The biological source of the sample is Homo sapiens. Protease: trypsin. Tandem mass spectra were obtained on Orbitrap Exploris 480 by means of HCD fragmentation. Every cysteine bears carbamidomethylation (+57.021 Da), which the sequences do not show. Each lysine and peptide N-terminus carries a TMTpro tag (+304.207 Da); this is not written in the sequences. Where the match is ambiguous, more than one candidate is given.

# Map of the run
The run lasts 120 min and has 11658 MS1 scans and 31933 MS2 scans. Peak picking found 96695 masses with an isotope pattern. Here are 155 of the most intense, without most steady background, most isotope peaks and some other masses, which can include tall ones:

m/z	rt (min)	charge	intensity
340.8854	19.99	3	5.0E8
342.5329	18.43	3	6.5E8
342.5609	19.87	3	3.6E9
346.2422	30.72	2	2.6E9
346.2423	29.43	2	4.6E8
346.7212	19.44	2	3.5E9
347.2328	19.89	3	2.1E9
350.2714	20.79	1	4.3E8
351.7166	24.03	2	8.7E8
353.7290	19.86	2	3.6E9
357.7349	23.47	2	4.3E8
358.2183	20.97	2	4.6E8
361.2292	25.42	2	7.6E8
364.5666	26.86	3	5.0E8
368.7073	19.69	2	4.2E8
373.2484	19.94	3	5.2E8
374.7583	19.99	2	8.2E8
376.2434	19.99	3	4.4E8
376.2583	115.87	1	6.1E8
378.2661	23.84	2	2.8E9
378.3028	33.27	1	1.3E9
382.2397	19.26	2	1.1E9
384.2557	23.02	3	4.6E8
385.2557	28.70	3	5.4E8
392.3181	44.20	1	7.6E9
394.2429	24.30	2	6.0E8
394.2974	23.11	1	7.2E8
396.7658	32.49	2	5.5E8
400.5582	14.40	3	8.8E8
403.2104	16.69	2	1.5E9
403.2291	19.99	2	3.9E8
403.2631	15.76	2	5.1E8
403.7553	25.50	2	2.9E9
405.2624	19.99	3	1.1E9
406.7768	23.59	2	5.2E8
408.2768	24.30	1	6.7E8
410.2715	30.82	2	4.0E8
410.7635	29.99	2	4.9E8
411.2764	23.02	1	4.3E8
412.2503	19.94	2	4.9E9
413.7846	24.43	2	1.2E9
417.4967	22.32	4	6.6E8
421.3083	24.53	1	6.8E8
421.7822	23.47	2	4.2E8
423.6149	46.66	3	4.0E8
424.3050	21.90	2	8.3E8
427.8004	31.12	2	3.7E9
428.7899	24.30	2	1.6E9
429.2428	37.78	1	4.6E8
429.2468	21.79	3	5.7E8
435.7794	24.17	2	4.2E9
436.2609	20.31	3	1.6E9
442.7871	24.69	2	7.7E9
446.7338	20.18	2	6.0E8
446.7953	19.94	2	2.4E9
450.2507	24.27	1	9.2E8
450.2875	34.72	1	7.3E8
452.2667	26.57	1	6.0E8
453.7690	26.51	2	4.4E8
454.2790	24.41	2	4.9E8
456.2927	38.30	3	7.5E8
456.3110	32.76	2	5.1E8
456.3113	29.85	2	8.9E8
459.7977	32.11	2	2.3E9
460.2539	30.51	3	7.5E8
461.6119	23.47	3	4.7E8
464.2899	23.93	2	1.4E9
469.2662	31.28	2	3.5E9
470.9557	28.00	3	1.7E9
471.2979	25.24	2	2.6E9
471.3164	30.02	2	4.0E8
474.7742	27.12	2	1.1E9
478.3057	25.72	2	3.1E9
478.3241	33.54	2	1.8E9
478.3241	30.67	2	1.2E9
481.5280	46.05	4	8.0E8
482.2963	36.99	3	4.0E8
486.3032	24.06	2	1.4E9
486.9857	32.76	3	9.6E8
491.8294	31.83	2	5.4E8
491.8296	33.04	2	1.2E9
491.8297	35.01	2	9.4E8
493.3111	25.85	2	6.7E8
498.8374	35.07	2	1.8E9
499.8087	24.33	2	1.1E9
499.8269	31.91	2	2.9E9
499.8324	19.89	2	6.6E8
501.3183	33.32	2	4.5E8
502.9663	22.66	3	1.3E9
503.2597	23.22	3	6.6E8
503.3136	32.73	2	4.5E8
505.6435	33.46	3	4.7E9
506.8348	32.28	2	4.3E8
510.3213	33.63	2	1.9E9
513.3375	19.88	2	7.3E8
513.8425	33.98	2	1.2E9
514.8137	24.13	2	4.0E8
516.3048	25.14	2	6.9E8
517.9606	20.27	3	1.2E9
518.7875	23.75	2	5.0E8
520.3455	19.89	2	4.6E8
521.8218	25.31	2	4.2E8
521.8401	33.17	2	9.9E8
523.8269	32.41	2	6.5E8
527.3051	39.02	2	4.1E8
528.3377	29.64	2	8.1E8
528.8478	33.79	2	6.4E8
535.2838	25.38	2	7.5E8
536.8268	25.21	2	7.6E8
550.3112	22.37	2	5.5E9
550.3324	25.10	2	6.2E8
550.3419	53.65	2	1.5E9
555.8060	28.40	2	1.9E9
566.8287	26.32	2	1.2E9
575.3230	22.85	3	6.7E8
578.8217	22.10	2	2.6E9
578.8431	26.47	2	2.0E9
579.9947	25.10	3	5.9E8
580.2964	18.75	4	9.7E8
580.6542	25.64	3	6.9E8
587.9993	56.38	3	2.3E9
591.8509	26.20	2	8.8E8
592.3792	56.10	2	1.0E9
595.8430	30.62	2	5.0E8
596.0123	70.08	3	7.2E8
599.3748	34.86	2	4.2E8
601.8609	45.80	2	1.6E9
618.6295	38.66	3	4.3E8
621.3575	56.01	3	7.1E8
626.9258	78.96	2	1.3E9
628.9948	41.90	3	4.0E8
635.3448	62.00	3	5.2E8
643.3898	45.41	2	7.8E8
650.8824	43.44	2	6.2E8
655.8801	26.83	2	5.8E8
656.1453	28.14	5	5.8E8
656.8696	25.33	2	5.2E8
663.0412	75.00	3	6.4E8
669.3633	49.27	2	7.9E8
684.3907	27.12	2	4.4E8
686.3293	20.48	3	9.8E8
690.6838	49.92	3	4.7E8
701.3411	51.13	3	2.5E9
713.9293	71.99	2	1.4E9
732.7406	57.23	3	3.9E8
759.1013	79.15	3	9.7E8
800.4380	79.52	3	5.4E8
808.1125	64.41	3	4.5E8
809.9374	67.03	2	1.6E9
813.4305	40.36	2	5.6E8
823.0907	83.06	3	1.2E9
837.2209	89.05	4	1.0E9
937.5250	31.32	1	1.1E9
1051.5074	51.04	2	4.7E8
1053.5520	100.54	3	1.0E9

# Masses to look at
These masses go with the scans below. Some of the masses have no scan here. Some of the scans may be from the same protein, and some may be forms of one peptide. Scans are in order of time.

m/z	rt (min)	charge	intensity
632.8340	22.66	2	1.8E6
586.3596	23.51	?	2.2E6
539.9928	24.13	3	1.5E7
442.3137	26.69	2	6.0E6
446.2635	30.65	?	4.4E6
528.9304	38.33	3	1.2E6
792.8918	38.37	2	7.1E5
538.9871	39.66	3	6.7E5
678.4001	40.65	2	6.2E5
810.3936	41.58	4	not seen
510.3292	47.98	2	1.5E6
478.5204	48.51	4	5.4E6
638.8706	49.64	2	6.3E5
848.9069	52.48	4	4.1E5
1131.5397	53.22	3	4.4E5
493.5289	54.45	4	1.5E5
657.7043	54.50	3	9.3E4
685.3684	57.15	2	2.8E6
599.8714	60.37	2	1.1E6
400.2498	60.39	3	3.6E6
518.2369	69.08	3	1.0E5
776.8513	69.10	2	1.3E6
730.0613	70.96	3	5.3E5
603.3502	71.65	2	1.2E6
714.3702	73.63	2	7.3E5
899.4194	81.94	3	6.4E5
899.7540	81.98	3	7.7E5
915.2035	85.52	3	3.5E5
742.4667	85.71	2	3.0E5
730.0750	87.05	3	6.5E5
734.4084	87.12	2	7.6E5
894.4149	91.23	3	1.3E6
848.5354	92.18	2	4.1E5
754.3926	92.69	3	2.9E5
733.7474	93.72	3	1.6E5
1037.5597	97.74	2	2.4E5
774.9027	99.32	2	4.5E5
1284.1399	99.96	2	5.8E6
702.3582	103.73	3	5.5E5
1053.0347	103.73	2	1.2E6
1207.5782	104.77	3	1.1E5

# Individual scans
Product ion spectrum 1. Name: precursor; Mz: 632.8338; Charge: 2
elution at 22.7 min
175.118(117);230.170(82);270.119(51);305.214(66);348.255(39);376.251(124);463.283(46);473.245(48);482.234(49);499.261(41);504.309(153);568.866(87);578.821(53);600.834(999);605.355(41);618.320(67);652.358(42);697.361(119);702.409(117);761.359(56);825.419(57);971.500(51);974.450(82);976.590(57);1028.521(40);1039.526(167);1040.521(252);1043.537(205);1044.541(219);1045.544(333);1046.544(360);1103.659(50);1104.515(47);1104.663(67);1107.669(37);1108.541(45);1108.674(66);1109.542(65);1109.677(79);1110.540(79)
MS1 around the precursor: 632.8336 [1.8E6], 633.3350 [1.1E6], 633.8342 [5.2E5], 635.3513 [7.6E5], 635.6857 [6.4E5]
Proposed sequence: AQPTPGM[+15.9949]SR (0.90)
Ion assignments: y1+ = 175.118, tag ion = 305.214, a1+ = 348.255, b1+ = 376.251, y5-CH4SO+ = 499.261, b2+ = 504.309, precursor-CH4SO++ = 600.834, y7-CH4SO+ = 697.361, b4+ = 702.409, y7+ = 761.359, y8-CH4SO+ = 825.419

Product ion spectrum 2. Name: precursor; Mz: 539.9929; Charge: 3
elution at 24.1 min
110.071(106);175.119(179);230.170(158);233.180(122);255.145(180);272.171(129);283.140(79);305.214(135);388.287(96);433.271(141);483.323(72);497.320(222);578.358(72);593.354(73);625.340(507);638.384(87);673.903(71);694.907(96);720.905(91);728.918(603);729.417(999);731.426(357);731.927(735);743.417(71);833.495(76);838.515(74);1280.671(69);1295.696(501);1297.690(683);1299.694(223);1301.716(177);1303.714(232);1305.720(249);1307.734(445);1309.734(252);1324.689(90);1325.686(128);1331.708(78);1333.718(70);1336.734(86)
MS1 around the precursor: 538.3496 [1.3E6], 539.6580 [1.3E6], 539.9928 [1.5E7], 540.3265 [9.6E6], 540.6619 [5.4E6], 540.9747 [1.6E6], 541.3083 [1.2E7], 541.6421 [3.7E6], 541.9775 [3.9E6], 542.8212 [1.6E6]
Proposed sequence: QQKPGQAPR (0.99)
Ion assignments: y1+ = 175.119, y2-NH3+ = 255.145, y2+ = 272.171, tag ion = 305.214, b1+ = 433.271, b3++ = 497.320, y8++ = 593.354, y6+ = 625.340, b6++ = 638.384, b7++ = 673.903

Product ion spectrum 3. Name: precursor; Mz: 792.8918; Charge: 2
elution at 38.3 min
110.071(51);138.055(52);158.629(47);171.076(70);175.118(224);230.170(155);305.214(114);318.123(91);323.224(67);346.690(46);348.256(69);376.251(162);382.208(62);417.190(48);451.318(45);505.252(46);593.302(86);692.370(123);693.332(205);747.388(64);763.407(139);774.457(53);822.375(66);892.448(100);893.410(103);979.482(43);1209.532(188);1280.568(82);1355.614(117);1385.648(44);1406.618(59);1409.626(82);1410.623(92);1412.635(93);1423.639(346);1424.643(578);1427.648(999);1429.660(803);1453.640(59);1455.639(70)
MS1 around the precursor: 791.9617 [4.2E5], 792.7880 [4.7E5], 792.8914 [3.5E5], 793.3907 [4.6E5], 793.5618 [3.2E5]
Proposed sequence: AGCVAESTAVCR (0.99)
Ion assignments: y1+ = 175.118, tag ion = 305.214, y2-NH3+ = 318.123, a1+ = 348.256, b1+ = 376.251, y3-NH3+ = 417.190, y4+ = 505.252, b3+ = 593.302, b4+ = 692.370, y6+ = 693.332, b5+ = 763.407, y7+ = 822.375, b6+ = 892.448, y8+ = 893.410, b7+ = 979.482, y11+ = 1209.532

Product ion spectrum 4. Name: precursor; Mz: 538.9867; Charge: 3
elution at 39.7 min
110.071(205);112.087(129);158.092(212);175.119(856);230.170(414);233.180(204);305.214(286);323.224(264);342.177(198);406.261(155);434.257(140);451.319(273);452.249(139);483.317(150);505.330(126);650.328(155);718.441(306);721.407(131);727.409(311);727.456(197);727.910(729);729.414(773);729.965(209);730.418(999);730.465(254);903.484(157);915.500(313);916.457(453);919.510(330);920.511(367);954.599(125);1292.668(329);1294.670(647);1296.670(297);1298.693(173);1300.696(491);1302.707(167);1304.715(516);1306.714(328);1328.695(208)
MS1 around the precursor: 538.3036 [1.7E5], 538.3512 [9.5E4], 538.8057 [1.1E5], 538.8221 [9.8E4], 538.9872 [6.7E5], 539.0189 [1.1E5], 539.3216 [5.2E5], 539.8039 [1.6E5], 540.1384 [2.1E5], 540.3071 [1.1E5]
Proposed sequence: EKVTITCR (0.90)
Ion assignments: imm R-NH3 = 112.087, y1-NH3+ = 158.092, y1+ = 175.119, tag ion = 305.214, a1+ = 406.261, b1+ = 434.257, b3++ = 483.317, y5+ = 650.328

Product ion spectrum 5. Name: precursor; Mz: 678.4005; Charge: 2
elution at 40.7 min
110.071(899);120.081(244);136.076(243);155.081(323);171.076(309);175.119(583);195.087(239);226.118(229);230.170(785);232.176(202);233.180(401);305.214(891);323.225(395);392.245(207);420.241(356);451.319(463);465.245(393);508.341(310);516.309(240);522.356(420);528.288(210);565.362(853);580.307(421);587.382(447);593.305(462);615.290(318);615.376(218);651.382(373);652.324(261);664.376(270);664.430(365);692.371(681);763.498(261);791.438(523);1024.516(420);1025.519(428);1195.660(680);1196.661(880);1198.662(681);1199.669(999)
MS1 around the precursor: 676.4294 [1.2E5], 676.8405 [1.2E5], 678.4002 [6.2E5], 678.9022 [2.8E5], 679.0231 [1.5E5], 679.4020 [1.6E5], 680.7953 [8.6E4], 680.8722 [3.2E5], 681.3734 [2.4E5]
Proposed sequence: CQVVGGK (0.99)
Ion assignments: tag ion = 305.214, y1+ = 451.319, b1+ = 465.245, y2+ = 508.341, y3+ = 565.362, b2+ = 593.305, a3+ = 664.376, y4+ = 664.430, b3+ = 692.371, y5+ = 763.498, b4+ = 791.438

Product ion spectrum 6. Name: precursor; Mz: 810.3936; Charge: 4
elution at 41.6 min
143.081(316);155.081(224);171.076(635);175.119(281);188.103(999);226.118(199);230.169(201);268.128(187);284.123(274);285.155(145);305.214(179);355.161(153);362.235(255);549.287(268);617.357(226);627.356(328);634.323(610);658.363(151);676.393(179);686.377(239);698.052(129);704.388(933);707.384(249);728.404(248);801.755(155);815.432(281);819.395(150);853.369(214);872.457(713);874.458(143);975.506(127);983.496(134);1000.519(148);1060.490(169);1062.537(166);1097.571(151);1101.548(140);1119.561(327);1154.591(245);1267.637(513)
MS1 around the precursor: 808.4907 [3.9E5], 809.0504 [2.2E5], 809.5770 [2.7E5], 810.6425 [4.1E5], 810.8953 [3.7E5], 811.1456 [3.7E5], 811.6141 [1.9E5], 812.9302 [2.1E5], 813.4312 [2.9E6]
Proposed sequence: GPTGSP[+15.9949]GTSGPP[+15.9949]GSAGP[+15.9949]P[+15.9949]GSP[+15.9949]GPQGSTGPQGIR (0.55) / GPTGSP[+15.9949]GTSGP[+15.9949]P[+15.9949]GSAGPP[+15.9949]GSP[+15.9949]GPQGSTGPQGIR (0.15)
Ion assignments for the leading candidate: internal P[+15.9949]G-CO = 143.081, internal GP = 155.081, internal P[+15.9949]G = 171.076, y1+ = 175.119, internal PQ = 226.118, internal GPP[+15.9949] = 268.128, internal GP[+15.9949]P[+15.9949] = 284.123, tag ion = 305.214, internal SGPP[+15.9949] = 355.161, b1+ = 362.235, y11++ = 549.287, b4+ = 617.357, y6+ = 627.356, y13++ = 634.323, a5+ = 676.393, b5-H2O+ = 686.377, b5+ = 704.388, y7+ = 728.404, y8+ = 815.432, y17++ = 819.395, y9+ = 872.457, b7+ = 874.458, b8+ = 975.506, y10-NH3+ = 983.496, y10+ = 1000.519, b9+ = 1062.537, y11+ = 1097.571, b10-H2O+ = 1101.548, b10+ = 1119.561, y12+ = 1154.591, y13+ = 1267.637

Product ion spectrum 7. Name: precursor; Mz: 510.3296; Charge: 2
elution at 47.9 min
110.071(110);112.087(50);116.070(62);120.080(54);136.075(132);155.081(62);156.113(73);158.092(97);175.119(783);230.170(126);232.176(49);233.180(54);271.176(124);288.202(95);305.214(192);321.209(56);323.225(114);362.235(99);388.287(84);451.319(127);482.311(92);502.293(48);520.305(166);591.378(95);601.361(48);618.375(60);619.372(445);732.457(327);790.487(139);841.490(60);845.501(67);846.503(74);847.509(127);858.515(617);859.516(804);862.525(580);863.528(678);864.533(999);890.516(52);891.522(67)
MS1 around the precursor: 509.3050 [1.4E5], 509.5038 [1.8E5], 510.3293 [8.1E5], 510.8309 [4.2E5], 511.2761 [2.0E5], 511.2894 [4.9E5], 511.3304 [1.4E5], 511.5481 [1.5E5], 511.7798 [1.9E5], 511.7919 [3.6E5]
Proposed sequence: GASVIIR (0.90)
Ion assignments: imm R-NH3 = 112.087, y1-NH3+ = 158.092, y1+ = 175.119, y2-NH3+ = 271.176, y2+ = 288.202, tag ion = 305.214, b1+ = 362.235, b3-H2O+ = 502.293, b3+ = 520.305, a4+ = 591.378, b4-H2O+ = 601.361, b4+ = 619.372, b5+ = 732.457

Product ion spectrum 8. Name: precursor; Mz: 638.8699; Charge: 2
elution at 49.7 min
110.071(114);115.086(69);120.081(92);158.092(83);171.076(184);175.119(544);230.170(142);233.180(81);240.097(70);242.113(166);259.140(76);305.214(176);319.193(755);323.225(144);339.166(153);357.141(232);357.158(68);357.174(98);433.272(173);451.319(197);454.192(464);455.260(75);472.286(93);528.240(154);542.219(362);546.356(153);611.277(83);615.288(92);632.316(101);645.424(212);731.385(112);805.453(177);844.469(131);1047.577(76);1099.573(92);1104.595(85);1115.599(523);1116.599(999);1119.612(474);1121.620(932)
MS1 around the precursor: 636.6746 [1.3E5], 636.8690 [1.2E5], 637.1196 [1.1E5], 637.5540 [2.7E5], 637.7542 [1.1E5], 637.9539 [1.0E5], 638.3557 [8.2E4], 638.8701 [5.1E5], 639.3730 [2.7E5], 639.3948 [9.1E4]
Proposed sequence: QLVCPVTR (0.99)
Ion assignments: y1-NH3+ = 158.092, y1+ = 175.119, y2-NH3+ = 259.140, tag ion = 305.214, internal VCP = 357.158, b1+ = 433.272, y4-NH3+ = 455.260, y4+ = 472.286, b2+ = 546.356, y5-NH3+ = 615.288, y5+ = 632.316, b3+ = 645.424, y6+ = 731.385, b4+ = 805.453, y7+ = 844.469

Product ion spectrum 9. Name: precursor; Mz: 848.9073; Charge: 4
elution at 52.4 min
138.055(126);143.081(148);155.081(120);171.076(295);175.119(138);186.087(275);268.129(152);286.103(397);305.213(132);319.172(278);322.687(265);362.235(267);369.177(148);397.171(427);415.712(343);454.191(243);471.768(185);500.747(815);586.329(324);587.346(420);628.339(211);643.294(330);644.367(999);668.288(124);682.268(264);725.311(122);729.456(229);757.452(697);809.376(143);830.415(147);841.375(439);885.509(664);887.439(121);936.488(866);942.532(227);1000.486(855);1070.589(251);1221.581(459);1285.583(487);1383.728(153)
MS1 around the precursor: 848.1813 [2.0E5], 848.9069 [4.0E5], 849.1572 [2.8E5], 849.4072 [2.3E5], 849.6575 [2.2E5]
Proposed sequence: GPQGLQGQQGGAGP[+15.9949]TGPP[+15.9949]GEP[+15.9949]GDP[+15.9949]GPM[+15.9949]GPIGSR (0.40) / GPQGLQGQQGGAGP[+15.9949]TGPP[+15.9949]GEP[+15.9949]GDP[+15.9949]GP[+15.9949]MGPIGSR (0.15) / GPQGLQGQQGGAGPTGP[+15.9949]P[+15.9949]GEP[+15.9949]GDP[+15.9949]GPM[+15.9949]GPIGSR (0.05)
Ion assignments for the leading candidate: internal GP[+15.9949]-CO = 143.081, internal GP = 155.081, internal GP[+15.9949] = 171.076, y1+ = 175.119, internal QG = 186.087, internal GPP[+15.9949] = 268.129, internal P[+15.9949]GD = 286.103, tag ion = 305.213, y3+ = 319.172, b1+ = 362.235, internal P[+15.9949]TGP = 369.177, internal PP[+15.9949]GE = 397.171, y8++ = 415.712, y10++ = 500.747, y6+ = 586.329, b3+ = 587.346, y13++ = 643.294, b4+ = 644.367, a5+ = 729.456, b5+ = 757.452, y17-CH4SO++ = 809.376, y8+ = 830.415, y17++ = 841.375, b6+ = 885.509, y9+ = 887.439, y10-CH4SO+ = 936.488, b7+ = 942.532, y10+ = 1000.486, b8+ = 1070.589, y13-CH4SO+ = 1221.581, y13+ = 1285.583, b12+ = 1383.728

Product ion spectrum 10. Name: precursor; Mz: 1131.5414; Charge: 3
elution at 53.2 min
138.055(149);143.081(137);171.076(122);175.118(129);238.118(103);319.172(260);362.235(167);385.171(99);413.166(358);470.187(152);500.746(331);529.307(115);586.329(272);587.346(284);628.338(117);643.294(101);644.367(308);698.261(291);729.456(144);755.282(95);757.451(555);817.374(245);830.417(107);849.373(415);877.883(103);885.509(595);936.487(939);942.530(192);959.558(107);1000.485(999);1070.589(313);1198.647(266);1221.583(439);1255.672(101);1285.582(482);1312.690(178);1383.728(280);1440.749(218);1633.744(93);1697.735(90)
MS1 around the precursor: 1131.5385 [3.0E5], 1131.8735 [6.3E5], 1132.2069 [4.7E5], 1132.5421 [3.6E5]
Proposed sequence: GPQGLQGQQGGAGPTGP[+15.9949]P[+15.9949]GEP[+15.9949]GDP[+15.9949]GPM[+15.9949]GPIGSR (0.45) / GPQGLQGQQGGAGPTGP[+15.9949]P[+15.9949]GEP[+15.9949]GDP[+15.9949]GP[+15.9949]MGPIGSR (0.25)
Ion assignments for the leading candidate: internal GP[+15.9949]-CO = 143.081, internal GP[+15.9949] = 171.076, y1+ = 175.118, y3+ = 319.172, b1+ = 362.235, internal TGP[+15.9949]P[+15.9949] = 385.171, internal P[+15.9949]P[+15.9949]GE = 413.166, internal P[+15.9949]GEP[+15.9949]G = 470.187, y10++ = 500.746, y5+ = 529.307, y6+ = 586.329, b3+ = 587.346, y13++ = 643.294, b4+ = 644.367, a5+ = 729.456, b5+ = 757.451, y17-CH4SO++ = 817.374, y8+ = 830.417, y17++ = 849.373, y18++ = 877.883, b6+ = 885.509, y10-CH4SO+ = 936.487, b7+ = 942.530, y10+ = 1000.485, b8+ = 1070.589, b9+ = 1198.647, y13-CH4SO+ = 1221.583, b10+ = 1255.672, y13+ = 1285.582, b11+ = 1312.690, b12+ = 1383.728, b13+ = 1440.749, y17-CH4SO+ = 1633.744, y17+ = 1697.735

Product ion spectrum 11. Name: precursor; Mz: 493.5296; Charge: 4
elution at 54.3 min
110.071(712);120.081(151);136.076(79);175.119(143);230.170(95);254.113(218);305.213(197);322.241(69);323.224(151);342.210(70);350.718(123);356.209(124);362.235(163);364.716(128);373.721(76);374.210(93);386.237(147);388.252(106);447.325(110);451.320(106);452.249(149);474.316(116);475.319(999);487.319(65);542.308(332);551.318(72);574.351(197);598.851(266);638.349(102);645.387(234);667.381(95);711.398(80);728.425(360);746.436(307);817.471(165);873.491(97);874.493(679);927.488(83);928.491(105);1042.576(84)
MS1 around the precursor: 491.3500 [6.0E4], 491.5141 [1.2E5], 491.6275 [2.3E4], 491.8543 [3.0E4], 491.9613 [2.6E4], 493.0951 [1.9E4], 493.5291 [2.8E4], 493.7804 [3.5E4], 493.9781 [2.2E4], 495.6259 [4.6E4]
Proposed sequence: M[+15.9949]VSHLAEEFKR (0.99)
Ion assignments: imm H = 110.071, imm F = 120.081, y1+ = 175.119, tag ion = 305.213, b1+ = 452.249, b2-CH4SO+ = 487.319, y6++ = 542.308, b2+ = 551.318, b3-CH4SO+ = 574.351, y7++ = 598.851, b3+ = 638.349, y8++ = 667.381

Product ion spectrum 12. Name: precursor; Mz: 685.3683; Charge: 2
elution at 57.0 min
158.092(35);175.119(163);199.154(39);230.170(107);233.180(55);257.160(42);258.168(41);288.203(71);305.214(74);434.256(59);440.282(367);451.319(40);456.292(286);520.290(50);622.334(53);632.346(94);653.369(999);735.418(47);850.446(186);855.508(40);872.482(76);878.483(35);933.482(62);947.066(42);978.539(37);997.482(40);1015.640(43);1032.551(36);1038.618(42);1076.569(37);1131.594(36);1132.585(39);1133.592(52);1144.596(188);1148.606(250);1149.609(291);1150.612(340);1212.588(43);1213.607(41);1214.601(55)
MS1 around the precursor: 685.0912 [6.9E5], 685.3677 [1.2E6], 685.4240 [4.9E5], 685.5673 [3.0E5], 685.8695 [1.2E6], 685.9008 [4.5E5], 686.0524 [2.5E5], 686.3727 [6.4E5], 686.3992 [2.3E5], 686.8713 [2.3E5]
Proposed sequence: ESTLN[+0.9840]M[+15.9949]VVR (0.90)
Ion assignments: y1-NH3+ = 158.092, y1+ = 175.119, y2-NH3+ = 257.160, tag ion = 305.214, b1+ = 434.256, y4-CH4SO+ = 456.292, y4+ = 520.290, b3+ = 622.334, precursor-CH4SO++ = 653.369, b4+ = 735.418, b5+ = 850.446, y8-CH4SO+ = 872.482, b6-CH4SO+ = 933.482, b6+ = 997.482, b7-CH4SO+ = 1032.551

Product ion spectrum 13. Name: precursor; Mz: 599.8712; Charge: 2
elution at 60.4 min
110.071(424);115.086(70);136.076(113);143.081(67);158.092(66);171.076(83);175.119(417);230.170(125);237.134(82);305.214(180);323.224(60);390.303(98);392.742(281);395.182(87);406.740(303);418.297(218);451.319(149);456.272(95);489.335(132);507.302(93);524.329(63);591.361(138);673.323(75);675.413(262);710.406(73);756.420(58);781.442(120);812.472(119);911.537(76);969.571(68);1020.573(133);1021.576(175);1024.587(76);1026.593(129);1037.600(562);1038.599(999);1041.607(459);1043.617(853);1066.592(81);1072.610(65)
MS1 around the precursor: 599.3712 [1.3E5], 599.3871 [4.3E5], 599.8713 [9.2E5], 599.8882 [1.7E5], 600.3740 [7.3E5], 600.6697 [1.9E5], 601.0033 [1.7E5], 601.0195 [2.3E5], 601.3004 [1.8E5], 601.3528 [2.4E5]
Proposed sequence: IAWHVIR (0.99)
Ion assignments: imm H = 110.071, y1-NH3+ = 158.092, y1+ = 175.119, tag ion = 305.214, a1+ = 390.303, internal AWH = 395.182, b4++ = 406.740, b1+ = 418.297, b5++ = 456.272, b2+ = 489.335, y4-NH3+ = 507.302, y4+ = 524.329, precursor-NH3++ = 591.361, b3+ = 675.413, y5+ = 710.406, y6+ = 781.442, b4+ = 812.472, b5+ = 911.537

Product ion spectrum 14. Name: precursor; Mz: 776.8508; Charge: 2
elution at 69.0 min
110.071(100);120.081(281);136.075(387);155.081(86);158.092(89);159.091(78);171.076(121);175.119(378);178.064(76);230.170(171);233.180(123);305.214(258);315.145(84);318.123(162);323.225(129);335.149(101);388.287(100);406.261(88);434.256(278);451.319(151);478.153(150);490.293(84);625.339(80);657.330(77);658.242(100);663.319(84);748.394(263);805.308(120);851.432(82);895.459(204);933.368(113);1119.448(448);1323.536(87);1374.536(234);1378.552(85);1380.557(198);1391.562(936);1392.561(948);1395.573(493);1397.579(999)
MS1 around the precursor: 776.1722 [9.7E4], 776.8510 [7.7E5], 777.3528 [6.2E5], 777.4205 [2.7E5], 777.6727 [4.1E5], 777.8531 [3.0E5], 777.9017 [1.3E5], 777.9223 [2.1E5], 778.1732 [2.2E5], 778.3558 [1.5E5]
Proposed sequence: EWQFYCCR (0.99)
Ion assignments: imm F = 120.081, imm Y = 136.075, y1-NH3+ = 158.092, imm W = 159.091, y1+ = 175.119, tag ion = 305.214, y2-NH3+ = 318.123, y2+ = 335.149, a1+ = 406.261, b1+ = 434.256, y3-NH3+ = 478.153, y4+ = 658.242, b3+ = 748.394, y5+ = 805.308, b4+ = 895.459, y6+ = 933.368, y7+ = 1119.448

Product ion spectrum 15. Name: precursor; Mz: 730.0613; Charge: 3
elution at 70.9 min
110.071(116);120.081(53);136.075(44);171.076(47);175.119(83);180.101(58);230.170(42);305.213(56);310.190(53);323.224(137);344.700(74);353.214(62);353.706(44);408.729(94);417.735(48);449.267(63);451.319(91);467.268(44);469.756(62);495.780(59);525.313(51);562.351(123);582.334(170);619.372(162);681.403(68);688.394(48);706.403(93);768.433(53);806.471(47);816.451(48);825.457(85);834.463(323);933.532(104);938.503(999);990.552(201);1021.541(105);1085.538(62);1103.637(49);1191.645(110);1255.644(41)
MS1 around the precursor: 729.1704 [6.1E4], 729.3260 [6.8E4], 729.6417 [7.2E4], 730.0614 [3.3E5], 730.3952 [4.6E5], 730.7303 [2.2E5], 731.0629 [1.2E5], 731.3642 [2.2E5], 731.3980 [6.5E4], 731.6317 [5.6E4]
Proposed sequence: SGLGSQVGLM[+15.9949]P[+15.9949]GSVGPVGPR (0.90)
Ion assignments: internal P[+15.9949]G = 171.076, y1+ = 175.119, tag ion = 305.213, b2+ = 449.267, y10++ = 469.756, y5+ = 525.313, b3+ = 562.351, y6+ = 582.334, b4+ = 619.372, y7+ = 681.403, b5-H2O+ = 688.394, b5+ = 706.403, y8+ = 768.433, a6+ = 806.471, b6-H2O+ = 816.451, y9+ = 825.457, b6+ = 834.463, b7+ = 933.532, y10+ = 938.503, b8+ = 990.552, y11-CH4SO+ = 1021.541, y11+ = 1085.538, b9+ = 1103.637, y13-CH4SO+ = 1191.645, y13+ = 1255.644

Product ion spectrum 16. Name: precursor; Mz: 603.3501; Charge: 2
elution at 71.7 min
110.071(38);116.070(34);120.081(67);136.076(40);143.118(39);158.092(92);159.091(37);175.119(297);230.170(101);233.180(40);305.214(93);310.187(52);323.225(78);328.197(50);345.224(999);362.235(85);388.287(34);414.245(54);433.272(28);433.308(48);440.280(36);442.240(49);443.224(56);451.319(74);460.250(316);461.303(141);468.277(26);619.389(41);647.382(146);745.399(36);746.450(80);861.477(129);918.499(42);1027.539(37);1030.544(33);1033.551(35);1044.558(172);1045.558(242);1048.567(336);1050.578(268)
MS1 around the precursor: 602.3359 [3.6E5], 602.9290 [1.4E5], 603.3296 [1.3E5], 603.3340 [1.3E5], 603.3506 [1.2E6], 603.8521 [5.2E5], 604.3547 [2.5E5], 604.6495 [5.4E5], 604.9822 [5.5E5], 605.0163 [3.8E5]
Proposed sequence: GVWVN[+0.9840]GLR (0.99)
Ion assignments: y1-NH3+ = 158.092, imm W = 159.091, y1+ = 175.119, tag ion = 305.214, y3-NH3+ = 328.197, y3+ = 345.224, b1+ = 362.235, a2+ = 433.308, y4-H2O+ = 442.240, y4-NH3+ = 443.224, y4+ = 460.250, b2+ = 461.303, a3+ = 619.389, b3+ = 647.382, y6+ = 745.399, b4+ = 746.450, b5+ = 861.477, b6+ = 918.499

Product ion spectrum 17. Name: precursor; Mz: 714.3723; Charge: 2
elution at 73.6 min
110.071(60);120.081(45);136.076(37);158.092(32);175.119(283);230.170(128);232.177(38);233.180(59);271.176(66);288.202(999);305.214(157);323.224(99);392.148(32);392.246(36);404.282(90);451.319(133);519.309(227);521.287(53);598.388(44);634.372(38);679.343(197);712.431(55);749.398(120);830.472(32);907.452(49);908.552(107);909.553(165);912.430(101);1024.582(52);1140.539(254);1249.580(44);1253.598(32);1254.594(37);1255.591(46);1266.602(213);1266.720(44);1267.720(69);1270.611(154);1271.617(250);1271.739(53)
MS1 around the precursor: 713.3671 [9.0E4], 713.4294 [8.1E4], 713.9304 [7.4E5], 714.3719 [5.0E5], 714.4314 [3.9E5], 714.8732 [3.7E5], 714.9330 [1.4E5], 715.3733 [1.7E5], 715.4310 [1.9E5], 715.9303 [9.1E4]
Proposed sequence: SELDM[+31.9898]LDIR (0.90)
Ion assignments: y1-NH3+ = 158.092, y1+ = 175.119, y2-NH3+ = 271.176, y2+ = 288.202, tag ion = 305.214, internal LDM[+31.9898] = 392.148, b1+ = 392.246, b2+ = 521.287, b3+ = 634.372, y5+ = 679.343, b4+ = 749.398, y7+ = 907.452, b5+ = 912.430, b7+ = 1140.539

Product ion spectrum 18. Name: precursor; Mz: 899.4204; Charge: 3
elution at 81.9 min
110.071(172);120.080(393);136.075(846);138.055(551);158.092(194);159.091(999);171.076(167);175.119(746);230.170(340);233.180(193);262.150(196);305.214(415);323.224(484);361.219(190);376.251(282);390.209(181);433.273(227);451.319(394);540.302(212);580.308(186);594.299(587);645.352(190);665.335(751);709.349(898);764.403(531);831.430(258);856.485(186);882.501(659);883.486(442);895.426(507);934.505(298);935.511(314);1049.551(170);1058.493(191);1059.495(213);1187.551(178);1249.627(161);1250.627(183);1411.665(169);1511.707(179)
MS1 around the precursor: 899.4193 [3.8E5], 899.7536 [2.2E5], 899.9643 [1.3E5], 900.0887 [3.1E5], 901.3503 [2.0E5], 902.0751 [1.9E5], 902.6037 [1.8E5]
Proposed sequence: AGM[+15.9949]EWYQTCSNNGLVAGFQSR (0.99)
Ion assignments: imm F = 120.080, imm Y = 136.075, y1-NH3+ = 158.092, imm W = 159.091, y1+ = 175.119, y2+ = 262.150, tag ion = 305.214, b1+ = 376.251, y3+ = 390.209, b2+ = 433.273, b3+ = 580.308, y5+ = 594.299, b4-CH4SO+ = 645.352, y6+ = 665.335, b4+ = 709.349, y7+ = 764.403, b5-CH4SO+ = 831.430, b5+ = 895.426, y9+ = 934.505, y9+ isotope = 935.511, b6+ = 1058.493, b6+ isotope = 1059.495, y12+ = 1249.627, y12+ isotope = 1250.627

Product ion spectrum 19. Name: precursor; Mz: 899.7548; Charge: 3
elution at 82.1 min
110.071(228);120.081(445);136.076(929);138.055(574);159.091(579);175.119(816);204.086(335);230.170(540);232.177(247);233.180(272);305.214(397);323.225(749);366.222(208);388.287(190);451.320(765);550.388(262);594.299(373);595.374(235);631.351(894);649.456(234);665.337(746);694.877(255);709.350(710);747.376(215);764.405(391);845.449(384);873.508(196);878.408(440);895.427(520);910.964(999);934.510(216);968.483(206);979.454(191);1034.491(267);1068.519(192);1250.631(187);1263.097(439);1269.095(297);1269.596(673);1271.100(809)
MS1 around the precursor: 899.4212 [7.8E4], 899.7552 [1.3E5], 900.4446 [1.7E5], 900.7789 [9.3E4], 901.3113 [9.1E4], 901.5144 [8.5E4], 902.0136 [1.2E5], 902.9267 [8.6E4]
Proposed sequence: AGM[+15.9949]EWYQTCSNNGLVAGFQSR at M+1 (0.85)
Ion assignments: imm F = 120.081, imm Y = 136.076, imm W = 159.091, y1+ = 175.119, tag ion = 305.214, y5+ = 594.299, y6+ = 665.337, b4+ = 709.350, y7-NH3+ = 747.376, y7+ = 764.405, b5+ = 895.427, y9+ = 934.510, b8-H2O+ = 1269.596

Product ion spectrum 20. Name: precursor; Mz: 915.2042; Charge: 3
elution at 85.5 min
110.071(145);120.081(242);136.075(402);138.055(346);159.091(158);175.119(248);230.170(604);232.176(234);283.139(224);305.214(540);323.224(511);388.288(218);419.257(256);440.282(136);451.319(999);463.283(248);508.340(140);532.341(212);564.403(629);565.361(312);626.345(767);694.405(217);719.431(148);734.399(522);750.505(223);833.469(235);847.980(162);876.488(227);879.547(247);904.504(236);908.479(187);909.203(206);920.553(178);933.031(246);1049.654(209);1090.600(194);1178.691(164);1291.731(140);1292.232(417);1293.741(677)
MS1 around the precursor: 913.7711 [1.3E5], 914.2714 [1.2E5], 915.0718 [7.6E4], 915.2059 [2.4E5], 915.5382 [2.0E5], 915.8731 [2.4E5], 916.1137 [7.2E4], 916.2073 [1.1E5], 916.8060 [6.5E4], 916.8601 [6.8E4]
Proposed sequence: NLSDVATKQEGLESVLK (0.99)
Ion assignments: tag ion = 305.214, b1+ = 419.257, y1+ = 451.319, b2+ = 532.341, y2+ = 564.403, b8++ = 719.431, b4+ = 734.399, y4+ = 750.505, b5+ = 833.469, b10++ = 847.980, b11++ = 876.488, y5+ = 879.547, b6+ = 904.504, precursor-H2O+++ = 909.203, y11++ = 920.553, b12++ = 933.031, y7+ = 1049.654, b15++ = 1090.600, y8+ = 1178.691

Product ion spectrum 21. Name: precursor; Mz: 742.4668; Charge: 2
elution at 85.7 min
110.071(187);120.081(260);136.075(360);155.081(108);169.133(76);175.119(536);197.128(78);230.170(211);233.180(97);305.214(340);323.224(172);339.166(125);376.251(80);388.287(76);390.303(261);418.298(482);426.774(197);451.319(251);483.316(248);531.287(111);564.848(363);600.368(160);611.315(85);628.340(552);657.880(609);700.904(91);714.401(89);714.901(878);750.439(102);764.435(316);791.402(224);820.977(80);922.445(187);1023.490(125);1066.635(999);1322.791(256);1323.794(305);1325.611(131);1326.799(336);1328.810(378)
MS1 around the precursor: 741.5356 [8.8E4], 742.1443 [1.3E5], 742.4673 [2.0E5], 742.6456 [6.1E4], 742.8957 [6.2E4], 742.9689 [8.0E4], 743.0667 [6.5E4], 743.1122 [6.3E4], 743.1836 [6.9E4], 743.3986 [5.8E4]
Proposed sequence: LPVVLANGQIR (0.60)
Ion assignments: y1+ = 175.119, tag ion = 305.214, a1+ = 390.303, b1+ = 418.298, y10+ = 1066.635

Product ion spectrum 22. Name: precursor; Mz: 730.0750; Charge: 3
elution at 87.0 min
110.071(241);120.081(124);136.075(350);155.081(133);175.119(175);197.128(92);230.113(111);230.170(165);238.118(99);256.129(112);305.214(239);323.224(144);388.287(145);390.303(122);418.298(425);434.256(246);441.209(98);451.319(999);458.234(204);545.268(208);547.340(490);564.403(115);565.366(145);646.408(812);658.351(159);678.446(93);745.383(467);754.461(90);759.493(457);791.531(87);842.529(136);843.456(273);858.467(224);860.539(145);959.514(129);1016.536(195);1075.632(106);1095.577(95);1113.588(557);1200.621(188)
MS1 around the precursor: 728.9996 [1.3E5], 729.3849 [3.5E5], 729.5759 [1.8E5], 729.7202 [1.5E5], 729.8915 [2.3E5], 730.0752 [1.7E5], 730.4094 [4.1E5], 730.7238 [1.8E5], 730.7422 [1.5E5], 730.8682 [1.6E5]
Proposed sequence: EIVLTQSPGTLSLSPGER (0.99)
Ion assignments: internal PG = 155.081, y1+ = 175.119, internal TQ = 230.113, internal PGT-H2O = 238.118, internal PGT = 256.129, tag ion = 305.214, b1+ = 434.256, y4-NH3+ = 441.209, y4+ = 458.234, y5+ = 545.268, b2+ = 547.340, b3+ = 646.408, y6+ = 658.351, y7+ = 745.383, b4+ = 759.493, b5-H2O+ = 842.529, y8+ = 858.467, b5+ = 860.539, y9+ = 959.514, y10+ = 1016.536, b7+ = 1075.632, y11-H2O+ = 1095.577, y11+ = 1113.588, y12+ = 1200.621

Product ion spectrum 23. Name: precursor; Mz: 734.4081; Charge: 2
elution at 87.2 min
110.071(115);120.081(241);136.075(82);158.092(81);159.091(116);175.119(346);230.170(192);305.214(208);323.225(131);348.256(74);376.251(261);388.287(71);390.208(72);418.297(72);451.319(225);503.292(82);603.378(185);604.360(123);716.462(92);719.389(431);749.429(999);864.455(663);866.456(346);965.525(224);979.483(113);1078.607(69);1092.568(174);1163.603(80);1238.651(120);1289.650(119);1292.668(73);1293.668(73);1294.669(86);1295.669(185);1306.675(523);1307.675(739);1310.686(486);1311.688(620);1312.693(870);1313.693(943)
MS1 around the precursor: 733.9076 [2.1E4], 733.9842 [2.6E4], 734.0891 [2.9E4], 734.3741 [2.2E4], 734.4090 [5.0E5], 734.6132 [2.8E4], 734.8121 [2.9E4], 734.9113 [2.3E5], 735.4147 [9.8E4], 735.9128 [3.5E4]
Proposed sequence: ALDDFVLGSAR (0.99)
Ion assignments: imm F = 120.081, y1-NH3+ = 158.092, y1+ = 175.119, tag ion = 305.214, a1+ = 348.256, b1+ = 376.251, y4+ = 390.208, y5+ = 503.292, b3+ = 604.360, b4+ = 719.389, y7+ = 749.429, y8+ = 864.455, b5+ = 866.456, b6+ = 965.525, y9+ = 979.483, b7+ = 1078.607, y10+ = 1092.568

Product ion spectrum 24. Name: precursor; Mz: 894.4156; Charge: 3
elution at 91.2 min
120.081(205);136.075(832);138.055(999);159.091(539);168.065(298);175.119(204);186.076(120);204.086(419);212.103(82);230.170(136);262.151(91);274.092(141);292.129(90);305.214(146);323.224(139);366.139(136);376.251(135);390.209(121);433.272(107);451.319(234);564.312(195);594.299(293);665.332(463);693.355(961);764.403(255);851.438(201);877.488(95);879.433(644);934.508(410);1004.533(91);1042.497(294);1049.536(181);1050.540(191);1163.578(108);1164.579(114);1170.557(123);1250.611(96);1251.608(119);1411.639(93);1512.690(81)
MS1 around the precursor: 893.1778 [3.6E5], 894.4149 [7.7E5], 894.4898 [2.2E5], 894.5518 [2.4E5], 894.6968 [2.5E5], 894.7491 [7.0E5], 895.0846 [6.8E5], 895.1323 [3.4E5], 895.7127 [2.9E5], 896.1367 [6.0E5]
Compared with scan 18, this peptide measures about 15.01 Da lighter. Shared peaks include scan 18's b2+, y1+, y2+, y3+, y5+, y6+, y7+ and y9+.
Proposed sequence: AGMEWYQTCSNN[+0.9840]GLVAGFQSR (0.99)
Ion assignments: imm F = 120.081, imm Y = 136.075, imm W = 159.091, y1+ = 175.119, y2+ = 262.151, internal YQ = 292.129, tag ion = 305.214, b1+ = 376.251, y3+ = 390.209, b2+ = 433.272, b3+ = 564.312, y5+ = 594.299, y6+ = 665.332, b4+ = 693.355, y7+ = 764.403, a5+ = 851.438, y8+ = 877.488, b5+ = 879.433, y9+ = 934.508, b6+ = 1042.497, y10+ = 1049.536, y10+ isotope = 1050.540, y11+ = 1163.578, y11+ isotope = 1164.579, b7+ = 1170.557, y12+ = 1250.611, y12+ isotope = 1251.608

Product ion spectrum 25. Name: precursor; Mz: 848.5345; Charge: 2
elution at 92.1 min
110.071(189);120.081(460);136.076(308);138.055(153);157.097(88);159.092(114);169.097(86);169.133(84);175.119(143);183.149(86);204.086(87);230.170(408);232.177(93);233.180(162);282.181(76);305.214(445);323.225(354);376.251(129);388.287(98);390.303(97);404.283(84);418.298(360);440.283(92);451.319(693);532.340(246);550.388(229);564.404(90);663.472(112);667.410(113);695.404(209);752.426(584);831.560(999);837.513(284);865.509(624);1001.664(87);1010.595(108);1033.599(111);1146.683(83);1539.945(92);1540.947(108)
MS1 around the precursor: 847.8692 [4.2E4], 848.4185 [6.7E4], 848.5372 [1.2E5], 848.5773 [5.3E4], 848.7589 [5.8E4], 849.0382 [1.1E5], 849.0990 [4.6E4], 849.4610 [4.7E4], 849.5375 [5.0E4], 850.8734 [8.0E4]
Proposed sequence: LNYGIPAIVK (0.99)
Ion assignments: imm Y = 136.076, internal PA = 169.097, internal IPA = 282.181, tag ion = 305.214, a1+ = 390.303, b1+ = 418.298, y1+ = 451.319, b2+ = 532.340, y2+ = 550.388, y3+ = 663.472, a3+ = 667.410, b3+ = 695.404, b4+ = 752.426, y5+ = 831.560, a5+ = 837.513, b5+ = 865.509, y7+ = 1001.664, b7+ = 1033.599, b8+ = 1146.683

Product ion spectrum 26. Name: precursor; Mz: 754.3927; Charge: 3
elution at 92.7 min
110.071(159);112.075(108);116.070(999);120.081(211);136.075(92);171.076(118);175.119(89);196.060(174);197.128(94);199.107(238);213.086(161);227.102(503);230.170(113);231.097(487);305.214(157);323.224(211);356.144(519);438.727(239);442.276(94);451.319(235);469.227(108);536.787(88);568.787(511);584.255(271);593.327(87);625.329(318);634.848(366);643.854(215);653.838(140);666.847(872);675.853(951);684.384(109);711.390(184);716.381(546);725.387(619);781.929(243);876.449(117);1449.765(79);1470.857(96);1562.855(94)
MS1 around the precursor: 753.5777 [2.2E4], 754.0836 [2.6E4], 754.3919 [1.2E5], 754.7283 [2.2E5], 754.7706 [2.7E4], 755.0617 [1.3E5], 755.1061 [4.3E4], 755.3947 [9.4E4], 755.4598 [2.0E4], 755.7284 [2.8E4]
Proposed sequence: RGNEDIM[+15.9949]ITVIPEEIDP (0.99)
Ion assignments: y1+ = 116.070, internal PE-CO = 199.107, y2-H2O+ = 213.086, internal PE = 227.102, y2+ = 231.097, tag ion = 305.214, internal PEE = 356.144, b5++ = 438.727, internal IPEE = 469.227, b7++ = 568.787, y5-H2O+ = 584.255, b8++ = 625.329, b9-H2O++ = 666.847, b9++ = 675.853, b10-H2O++ = 716.381, b10++ = 725.387, b11++ = 781.929, b5+ = 876.449, b10+ = 1449.765, b11+ = 1562.855

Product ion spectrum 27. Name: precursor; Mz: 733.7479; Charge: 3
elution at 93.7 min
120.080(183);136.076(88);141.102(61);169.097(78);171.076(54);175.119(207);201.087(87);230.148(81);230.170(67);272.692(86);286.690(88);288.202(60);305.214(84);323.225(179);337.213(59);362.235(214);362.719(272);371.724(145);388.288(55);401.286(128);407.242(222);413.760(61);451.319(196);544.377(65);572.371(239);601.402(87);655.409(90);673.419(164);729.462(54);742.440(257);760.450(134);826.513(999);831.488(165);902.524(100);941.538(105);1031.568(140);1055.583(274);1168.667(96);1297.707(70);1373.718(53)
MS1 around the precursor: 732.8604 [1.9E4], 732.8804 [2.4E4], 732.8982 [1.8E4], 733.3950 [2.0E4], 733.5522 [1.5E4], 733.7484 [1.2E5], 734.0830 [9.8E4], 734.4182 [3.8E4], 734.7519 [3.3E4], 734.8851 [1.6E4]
Proposed sequence: GPITSAAELNDPQSILLR (0.99)
Ion assignments: y1+ = 175.119, internal AE = 201.087, y2+ = 288.202, tag ion = 305.214, b1+ = 362.235, y3+ = 401.286, y7++ = 413.760, a3+ = 544.377, b3+ = 572.371, y5+ = 601.402, b4-H2O+ = 655.409, b4+ = 673.419, y6+ = 729.462, b5-H2O+ = 742.440, b5+ = 760.450, y7+ = 826.513, b6+ = 831.488, b7+ = 902.524, y8+ = 941.538, b8+ = 1031.568, y9+ = 1055.583, y10+ = 1168.667, y11+ = 1297.707, b11+ = 1373.718

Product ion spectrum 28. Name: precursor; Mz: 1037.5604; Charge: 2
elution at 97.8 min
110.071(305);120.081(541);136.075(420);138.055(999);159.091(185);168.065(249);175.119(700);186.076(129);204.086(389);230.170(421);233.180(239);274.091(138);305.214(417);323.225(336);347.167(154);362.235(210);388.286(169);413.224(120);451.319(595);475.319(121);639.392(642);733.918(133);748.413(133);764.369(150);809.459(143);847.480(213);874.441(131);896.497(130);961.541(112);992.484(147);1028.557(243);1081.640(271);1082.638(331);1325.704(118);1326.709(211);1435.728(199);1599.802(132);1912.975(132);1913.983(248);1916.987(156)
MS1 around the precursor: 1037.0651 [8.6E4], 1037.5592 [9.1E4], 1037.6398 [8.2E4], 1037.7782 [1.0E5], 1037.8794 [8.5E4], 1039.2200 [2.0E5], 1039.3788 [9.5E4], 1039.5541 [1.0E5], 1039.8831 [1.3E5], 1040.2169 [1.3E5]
Proposed sequence: GLGTDEDTIIDIITHR at M+1 (0.90)
Ion assignments: imm H = 110.071, y1+ = 175.119, tag ion = 305.214, b1+ = 362.235, y3+ = 413.224, b2+ = 475.319, y5+ = 639.392, b5+ = 748.413, b7+ = 992.484, y9+ = 1081.640, y9+ isotope = 1082.638, y11+ = 1325.704, y11+ isotope = 1326.709

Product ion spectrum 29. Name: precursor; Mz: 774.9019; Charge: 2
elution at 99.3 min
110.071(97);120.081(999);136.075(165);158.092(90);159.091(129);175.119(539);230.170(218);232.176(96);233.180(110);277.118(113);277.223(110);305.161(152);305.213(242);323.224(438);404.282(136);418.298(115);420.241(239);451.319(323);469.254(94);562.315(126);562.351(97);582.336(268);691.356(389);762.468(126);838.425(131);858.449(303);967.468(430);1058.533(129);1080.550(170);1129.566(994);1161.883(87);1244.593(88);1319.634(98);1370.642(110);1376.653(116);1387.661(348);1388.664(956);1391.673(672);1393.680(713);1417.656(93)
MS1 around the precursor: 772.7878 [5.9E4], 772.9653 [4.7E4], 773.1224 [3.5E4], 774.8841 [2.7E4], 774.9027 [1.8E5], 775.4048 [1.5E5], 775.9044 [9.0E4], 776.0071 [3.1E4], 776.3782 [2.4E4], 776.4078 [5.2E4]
Proposed sequence: DAAEFELFFR (0.99)
Ion assignments: imm F = 120.081, y1-NH3+ = 158.092, y1+ = 175.119, internal EF = 277.118, y2-NH3+ = 305.161, tag ion = 305.213, b1+ = 420.241, y3+ = 469.254, b3+ = 562.315, y4+ = 582.336, b4+ = 691.356, b5+ = 838.425, y6+ = 858.449, b6+ = 967.468, y8+ = 1058.533, b7+ = 1080.550, y9+ = 1129.566

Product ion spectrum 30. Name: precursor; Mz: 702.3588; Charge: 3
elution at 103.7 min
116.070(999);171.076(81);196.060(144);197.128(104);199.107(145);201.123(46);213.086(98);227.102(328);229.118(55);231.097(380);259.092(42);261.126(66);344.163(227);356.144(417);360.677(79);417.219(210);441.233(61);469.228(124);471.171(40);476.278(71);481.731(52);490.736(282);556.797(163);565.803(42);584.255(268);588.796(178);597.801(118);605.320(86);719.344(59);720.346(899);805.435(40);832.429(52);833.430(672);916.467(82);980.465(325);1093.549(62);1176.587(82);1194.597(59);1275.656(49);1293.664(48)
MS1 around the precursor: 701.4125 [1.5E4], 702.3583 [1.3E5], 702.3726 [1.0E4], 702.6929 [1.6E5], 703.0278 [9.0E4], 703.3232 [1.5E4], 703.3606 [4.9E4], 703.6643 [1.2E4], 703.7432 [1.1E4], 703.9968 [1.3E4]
Relative to scan 26, the neutral mass is about 156.10 Da lighter. The peaks in common include scan 26's y1+ and y2+. Shifted by that mass: that scan's b5+ to 720.346 (b4+ here), b10+ to 1293.664 (b9+ here).
Proposed sequence: GNEDIM[+15.9949]ITVIPEEIDP (0.99)
Ion assignments: y1+ = 116.070, internal PE-CO = 199.107, internal TV = 201.123, y2-H2O+ = 213.086, internal PE = 227.102, internal DI = 229.118, y2+ = 231.097, internal EE = 259.092, internal IM[+15.9949] = 261.126, internal PEE = 356.144, internal IPEE = 469.228, b2+ = 476.278, y5-H2O+ = 584.255, b3+ = 605.320, b4+ = 720.346, a5+ = 805.435, b5+ = 833.430, b6-CH4SO+ = 916.467, b6+ = 980.465, b7+ = 1093.549, b8-H2O+ = 1176.587, b8+ = 1194.597, b9-H2O+ = 1275.656, b9+ = 1293.664

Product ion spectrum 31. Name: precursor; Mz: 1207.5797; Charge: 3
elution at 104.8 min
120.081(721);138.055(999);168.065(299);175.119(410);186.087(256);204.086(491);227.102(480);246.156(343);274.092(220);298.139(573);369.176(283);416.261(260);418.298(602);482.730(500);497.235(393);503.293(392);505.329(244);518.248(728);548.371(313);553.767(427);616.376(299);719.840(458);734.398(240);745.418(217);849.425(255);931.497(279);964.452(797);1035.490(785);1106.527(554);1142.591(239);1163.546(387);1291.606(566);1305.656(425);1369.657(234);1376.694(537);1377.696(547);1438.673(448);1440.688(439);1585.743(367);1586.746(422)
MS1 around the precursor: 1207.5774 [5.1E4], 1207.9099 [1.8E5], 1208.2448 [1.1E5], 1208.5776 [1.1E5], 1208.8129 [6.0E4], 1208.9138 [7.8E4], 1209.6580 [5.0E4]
Proposed sequence: LSGGDDDAAGQFFPEAAQVAYQM[+15.9949]WELSAVAR (0.99)
Ion assignments: imm F = 120.081, y1+ = 175.119, internal GQ = 186.087, internal PE = 227.102, y2+ = 246.156, internal PEA = 298.139, internal PEAA = 369.176, y4+ = 416.261, b1+ = 418.298, internal PEAAQ = 497.235, y5+ = 503.293, b2+ = 505.329, y6+ = 616.376, b5+ = 734.398, y7+ = 745.418, b6+ = 849.425, y8+ = 931.497, b7+ = 964.452, b8+ = 1035.490, b9+ = 1106.527, y10-CH4SO+ = 1142.591, b10+ = 1163.546, b11+ = 1291.606, y11-CH4SO+ = 1305.656, y11+ = 1369.657, y12-CH4SO+ = 1376.694, y12-CH4SO+ isotope = 1377.696, b12+ = 1438.673, y12+ = 1440.688, b13+ = 1585.743, b13+ isotope = 1586.746

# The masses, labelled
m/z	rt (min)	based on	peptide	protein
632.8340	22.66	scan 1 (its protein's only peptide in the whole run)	AQPTPGM[+15.9949]SR	AHNAK2 (rests on one peptide)
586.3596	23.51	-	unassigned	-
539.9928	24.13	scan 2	QQKPGQAPR	IGKV3-20 (or a close relative)
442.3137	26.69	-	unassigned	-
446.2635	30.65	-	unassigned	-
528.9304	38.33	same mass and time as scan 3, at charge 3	AGCVAESTAVCR	FCGBP
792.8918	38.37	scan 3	AGCVAESTAVCR	FCGBP
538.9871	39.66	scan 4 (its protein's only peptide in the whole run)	EKVTITCR	IGKV6D-21 (or a close relative) (rests on one peptide)
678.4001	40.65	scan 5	CQVVGGK	FCGBP
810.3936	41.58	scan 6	GPTGSP[+15.9949]GTSGPP[+15.9949]GSAGP[+15.9949]P[+15.9949]GSP[+15.9949]GPQGSTGPQGIR (uncertain)	COL5A2, if the peptide is right
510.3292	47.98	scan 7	GASVIIR	HDHD2 (or a close relative)
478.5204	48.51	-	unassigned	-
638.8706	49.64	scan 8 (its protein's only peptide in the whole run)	QLVCPVTR	CPN2 (rests on one peptide)
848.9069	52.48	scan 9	GPQGLQGQQGGAGP[+15.9949]TGPP[+15.9949]GEP[+15.9949]GDP[+15.9949]GPM[+15.9949]GPIGSR (only a guess)	COL5A2, if the peptide is right
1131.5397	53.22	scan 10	GPQGLQGQQGGAGPTGP[+15.9949]P[+15.9949]GEP[+15.9949]GDP[+15.9949]GPM[+15.9949]GPIGSR (only a guess)	COL5A2, if the peptide is right
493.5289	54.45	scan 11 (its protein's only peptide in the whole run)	M[+15.9949]VSHLAEEFKR	HSPA2 (rests on one peptide)
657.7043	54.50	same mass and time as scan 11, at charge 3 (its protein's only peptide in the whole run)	M[+15.9949]VSHLAEEFKR	HSPA2 (rests on one peptide)
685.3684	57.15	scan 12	ESTLN[+0.9840]M[+15.9949]VVR	HTRA1
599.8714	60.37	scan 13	IAWHVIR	CPB2
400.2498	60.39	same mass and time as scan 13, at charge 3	IAWHVIR	CPB2
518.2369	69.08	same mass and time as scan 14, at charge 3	EWQFYCCR	DPT
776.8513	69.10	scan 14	EWQFYCCR	DPT
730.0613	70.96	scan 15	SGLGSQVGLM[+15.9949]P[+15.9949]GSVGPVGPR	COL5A2
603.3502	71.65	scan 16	GVWVN[+0.9840]GLR	FCGBP
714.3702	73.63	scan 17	SELDM[+31.9898]LDIR	ANXA6
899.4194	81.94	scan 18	AGM[+15.9949]EWYQTCSNNGLVAGFQSR	DPT
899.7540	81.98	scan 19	AGM[+15.9949]EWYQTCSNNGLVAGFQSR at M+1	DPT
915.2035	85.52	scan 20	NLSDVATKQEGLESVLK	JUP
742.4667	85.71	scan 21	LPVVLANGQIR (uncertain)	FCGBP, if the peptide is right
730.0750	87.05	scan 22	EIVLTQSPGTLSLSPGER	IGKV3-20
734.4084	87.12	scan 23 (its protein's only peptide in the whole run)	ALDDFVLGSAR	PRAF2 (rests on one peptide)
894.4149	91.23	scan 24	AGMEWYQTCSNN[+0.9840]GLVAGFQSR	DPT
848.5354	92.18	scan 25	LNYGIPAIVK	JUP
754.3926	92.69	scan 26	RGNEDIM[+15.9949]ITVIPEEIDP	HTRA1
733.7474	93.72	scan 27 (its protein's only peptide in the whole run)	GPITSAAELNDPQSILLR	ENG (rests on one peptide)
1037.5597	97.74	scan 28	GLGTDEDTIIDIITHR at M+1	ANXA6
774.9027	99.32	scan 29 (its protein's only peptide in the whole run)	DAAEFELFFR	NAPRT (rests on one peptide)
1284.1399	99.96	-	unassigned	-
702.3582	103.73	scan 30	GNEDIM[+15.9949]ITVIPEEIDP	HTRA1
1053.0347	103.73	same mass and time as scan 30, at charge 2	GNEDIM[+15.9949]ITVIPEEIDP	HTRA1
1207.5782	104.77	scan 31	LSGGDDDAAGQFFPEAAQVAYQM[+15.9949]WELSAVAR	ANXA6

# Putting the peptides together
- Scans 2 and 22: 2 peptides of Immunoglobulin kappa variable 3-20 (IGKV3-20, P01619). These scans cover residues 21-38 and 58-66 of its 116 residues. 1 of the peptides could also come from a close relative.
- Scans 3, 5 and 16: 3 peptides of IgGFc-binding protein (FCGBP, Q9Y6R7). These scans cover residues 455-473 and 5310-5317 of its 5405 residues. Scan 21 may belong here too.
- Scans 12, 26 and 30: 3 peptides of Serine protease HTRA1 (HTRA1, Q92743). These scans cover residues 455-480 of its 480 residues.
- Scans 14, 18, 19 and 24: 2 peptides of Dermatopontin (DPT, Q07507). These scans cover residues 98-118 and 127-134 of its 201 residues.
- Scans 17, 28 and 31: 3 peptides of Annexin A6 (ANXA6, P08133). These scans cover residues 282-290, 320-350 and 378-393 of its 673 residues.
- Scans 20 and 25: 2 peptides of Junction plakoglobin (JUP, P14923). These scans cover residues 378-394 and 478-487 of its 745 residues.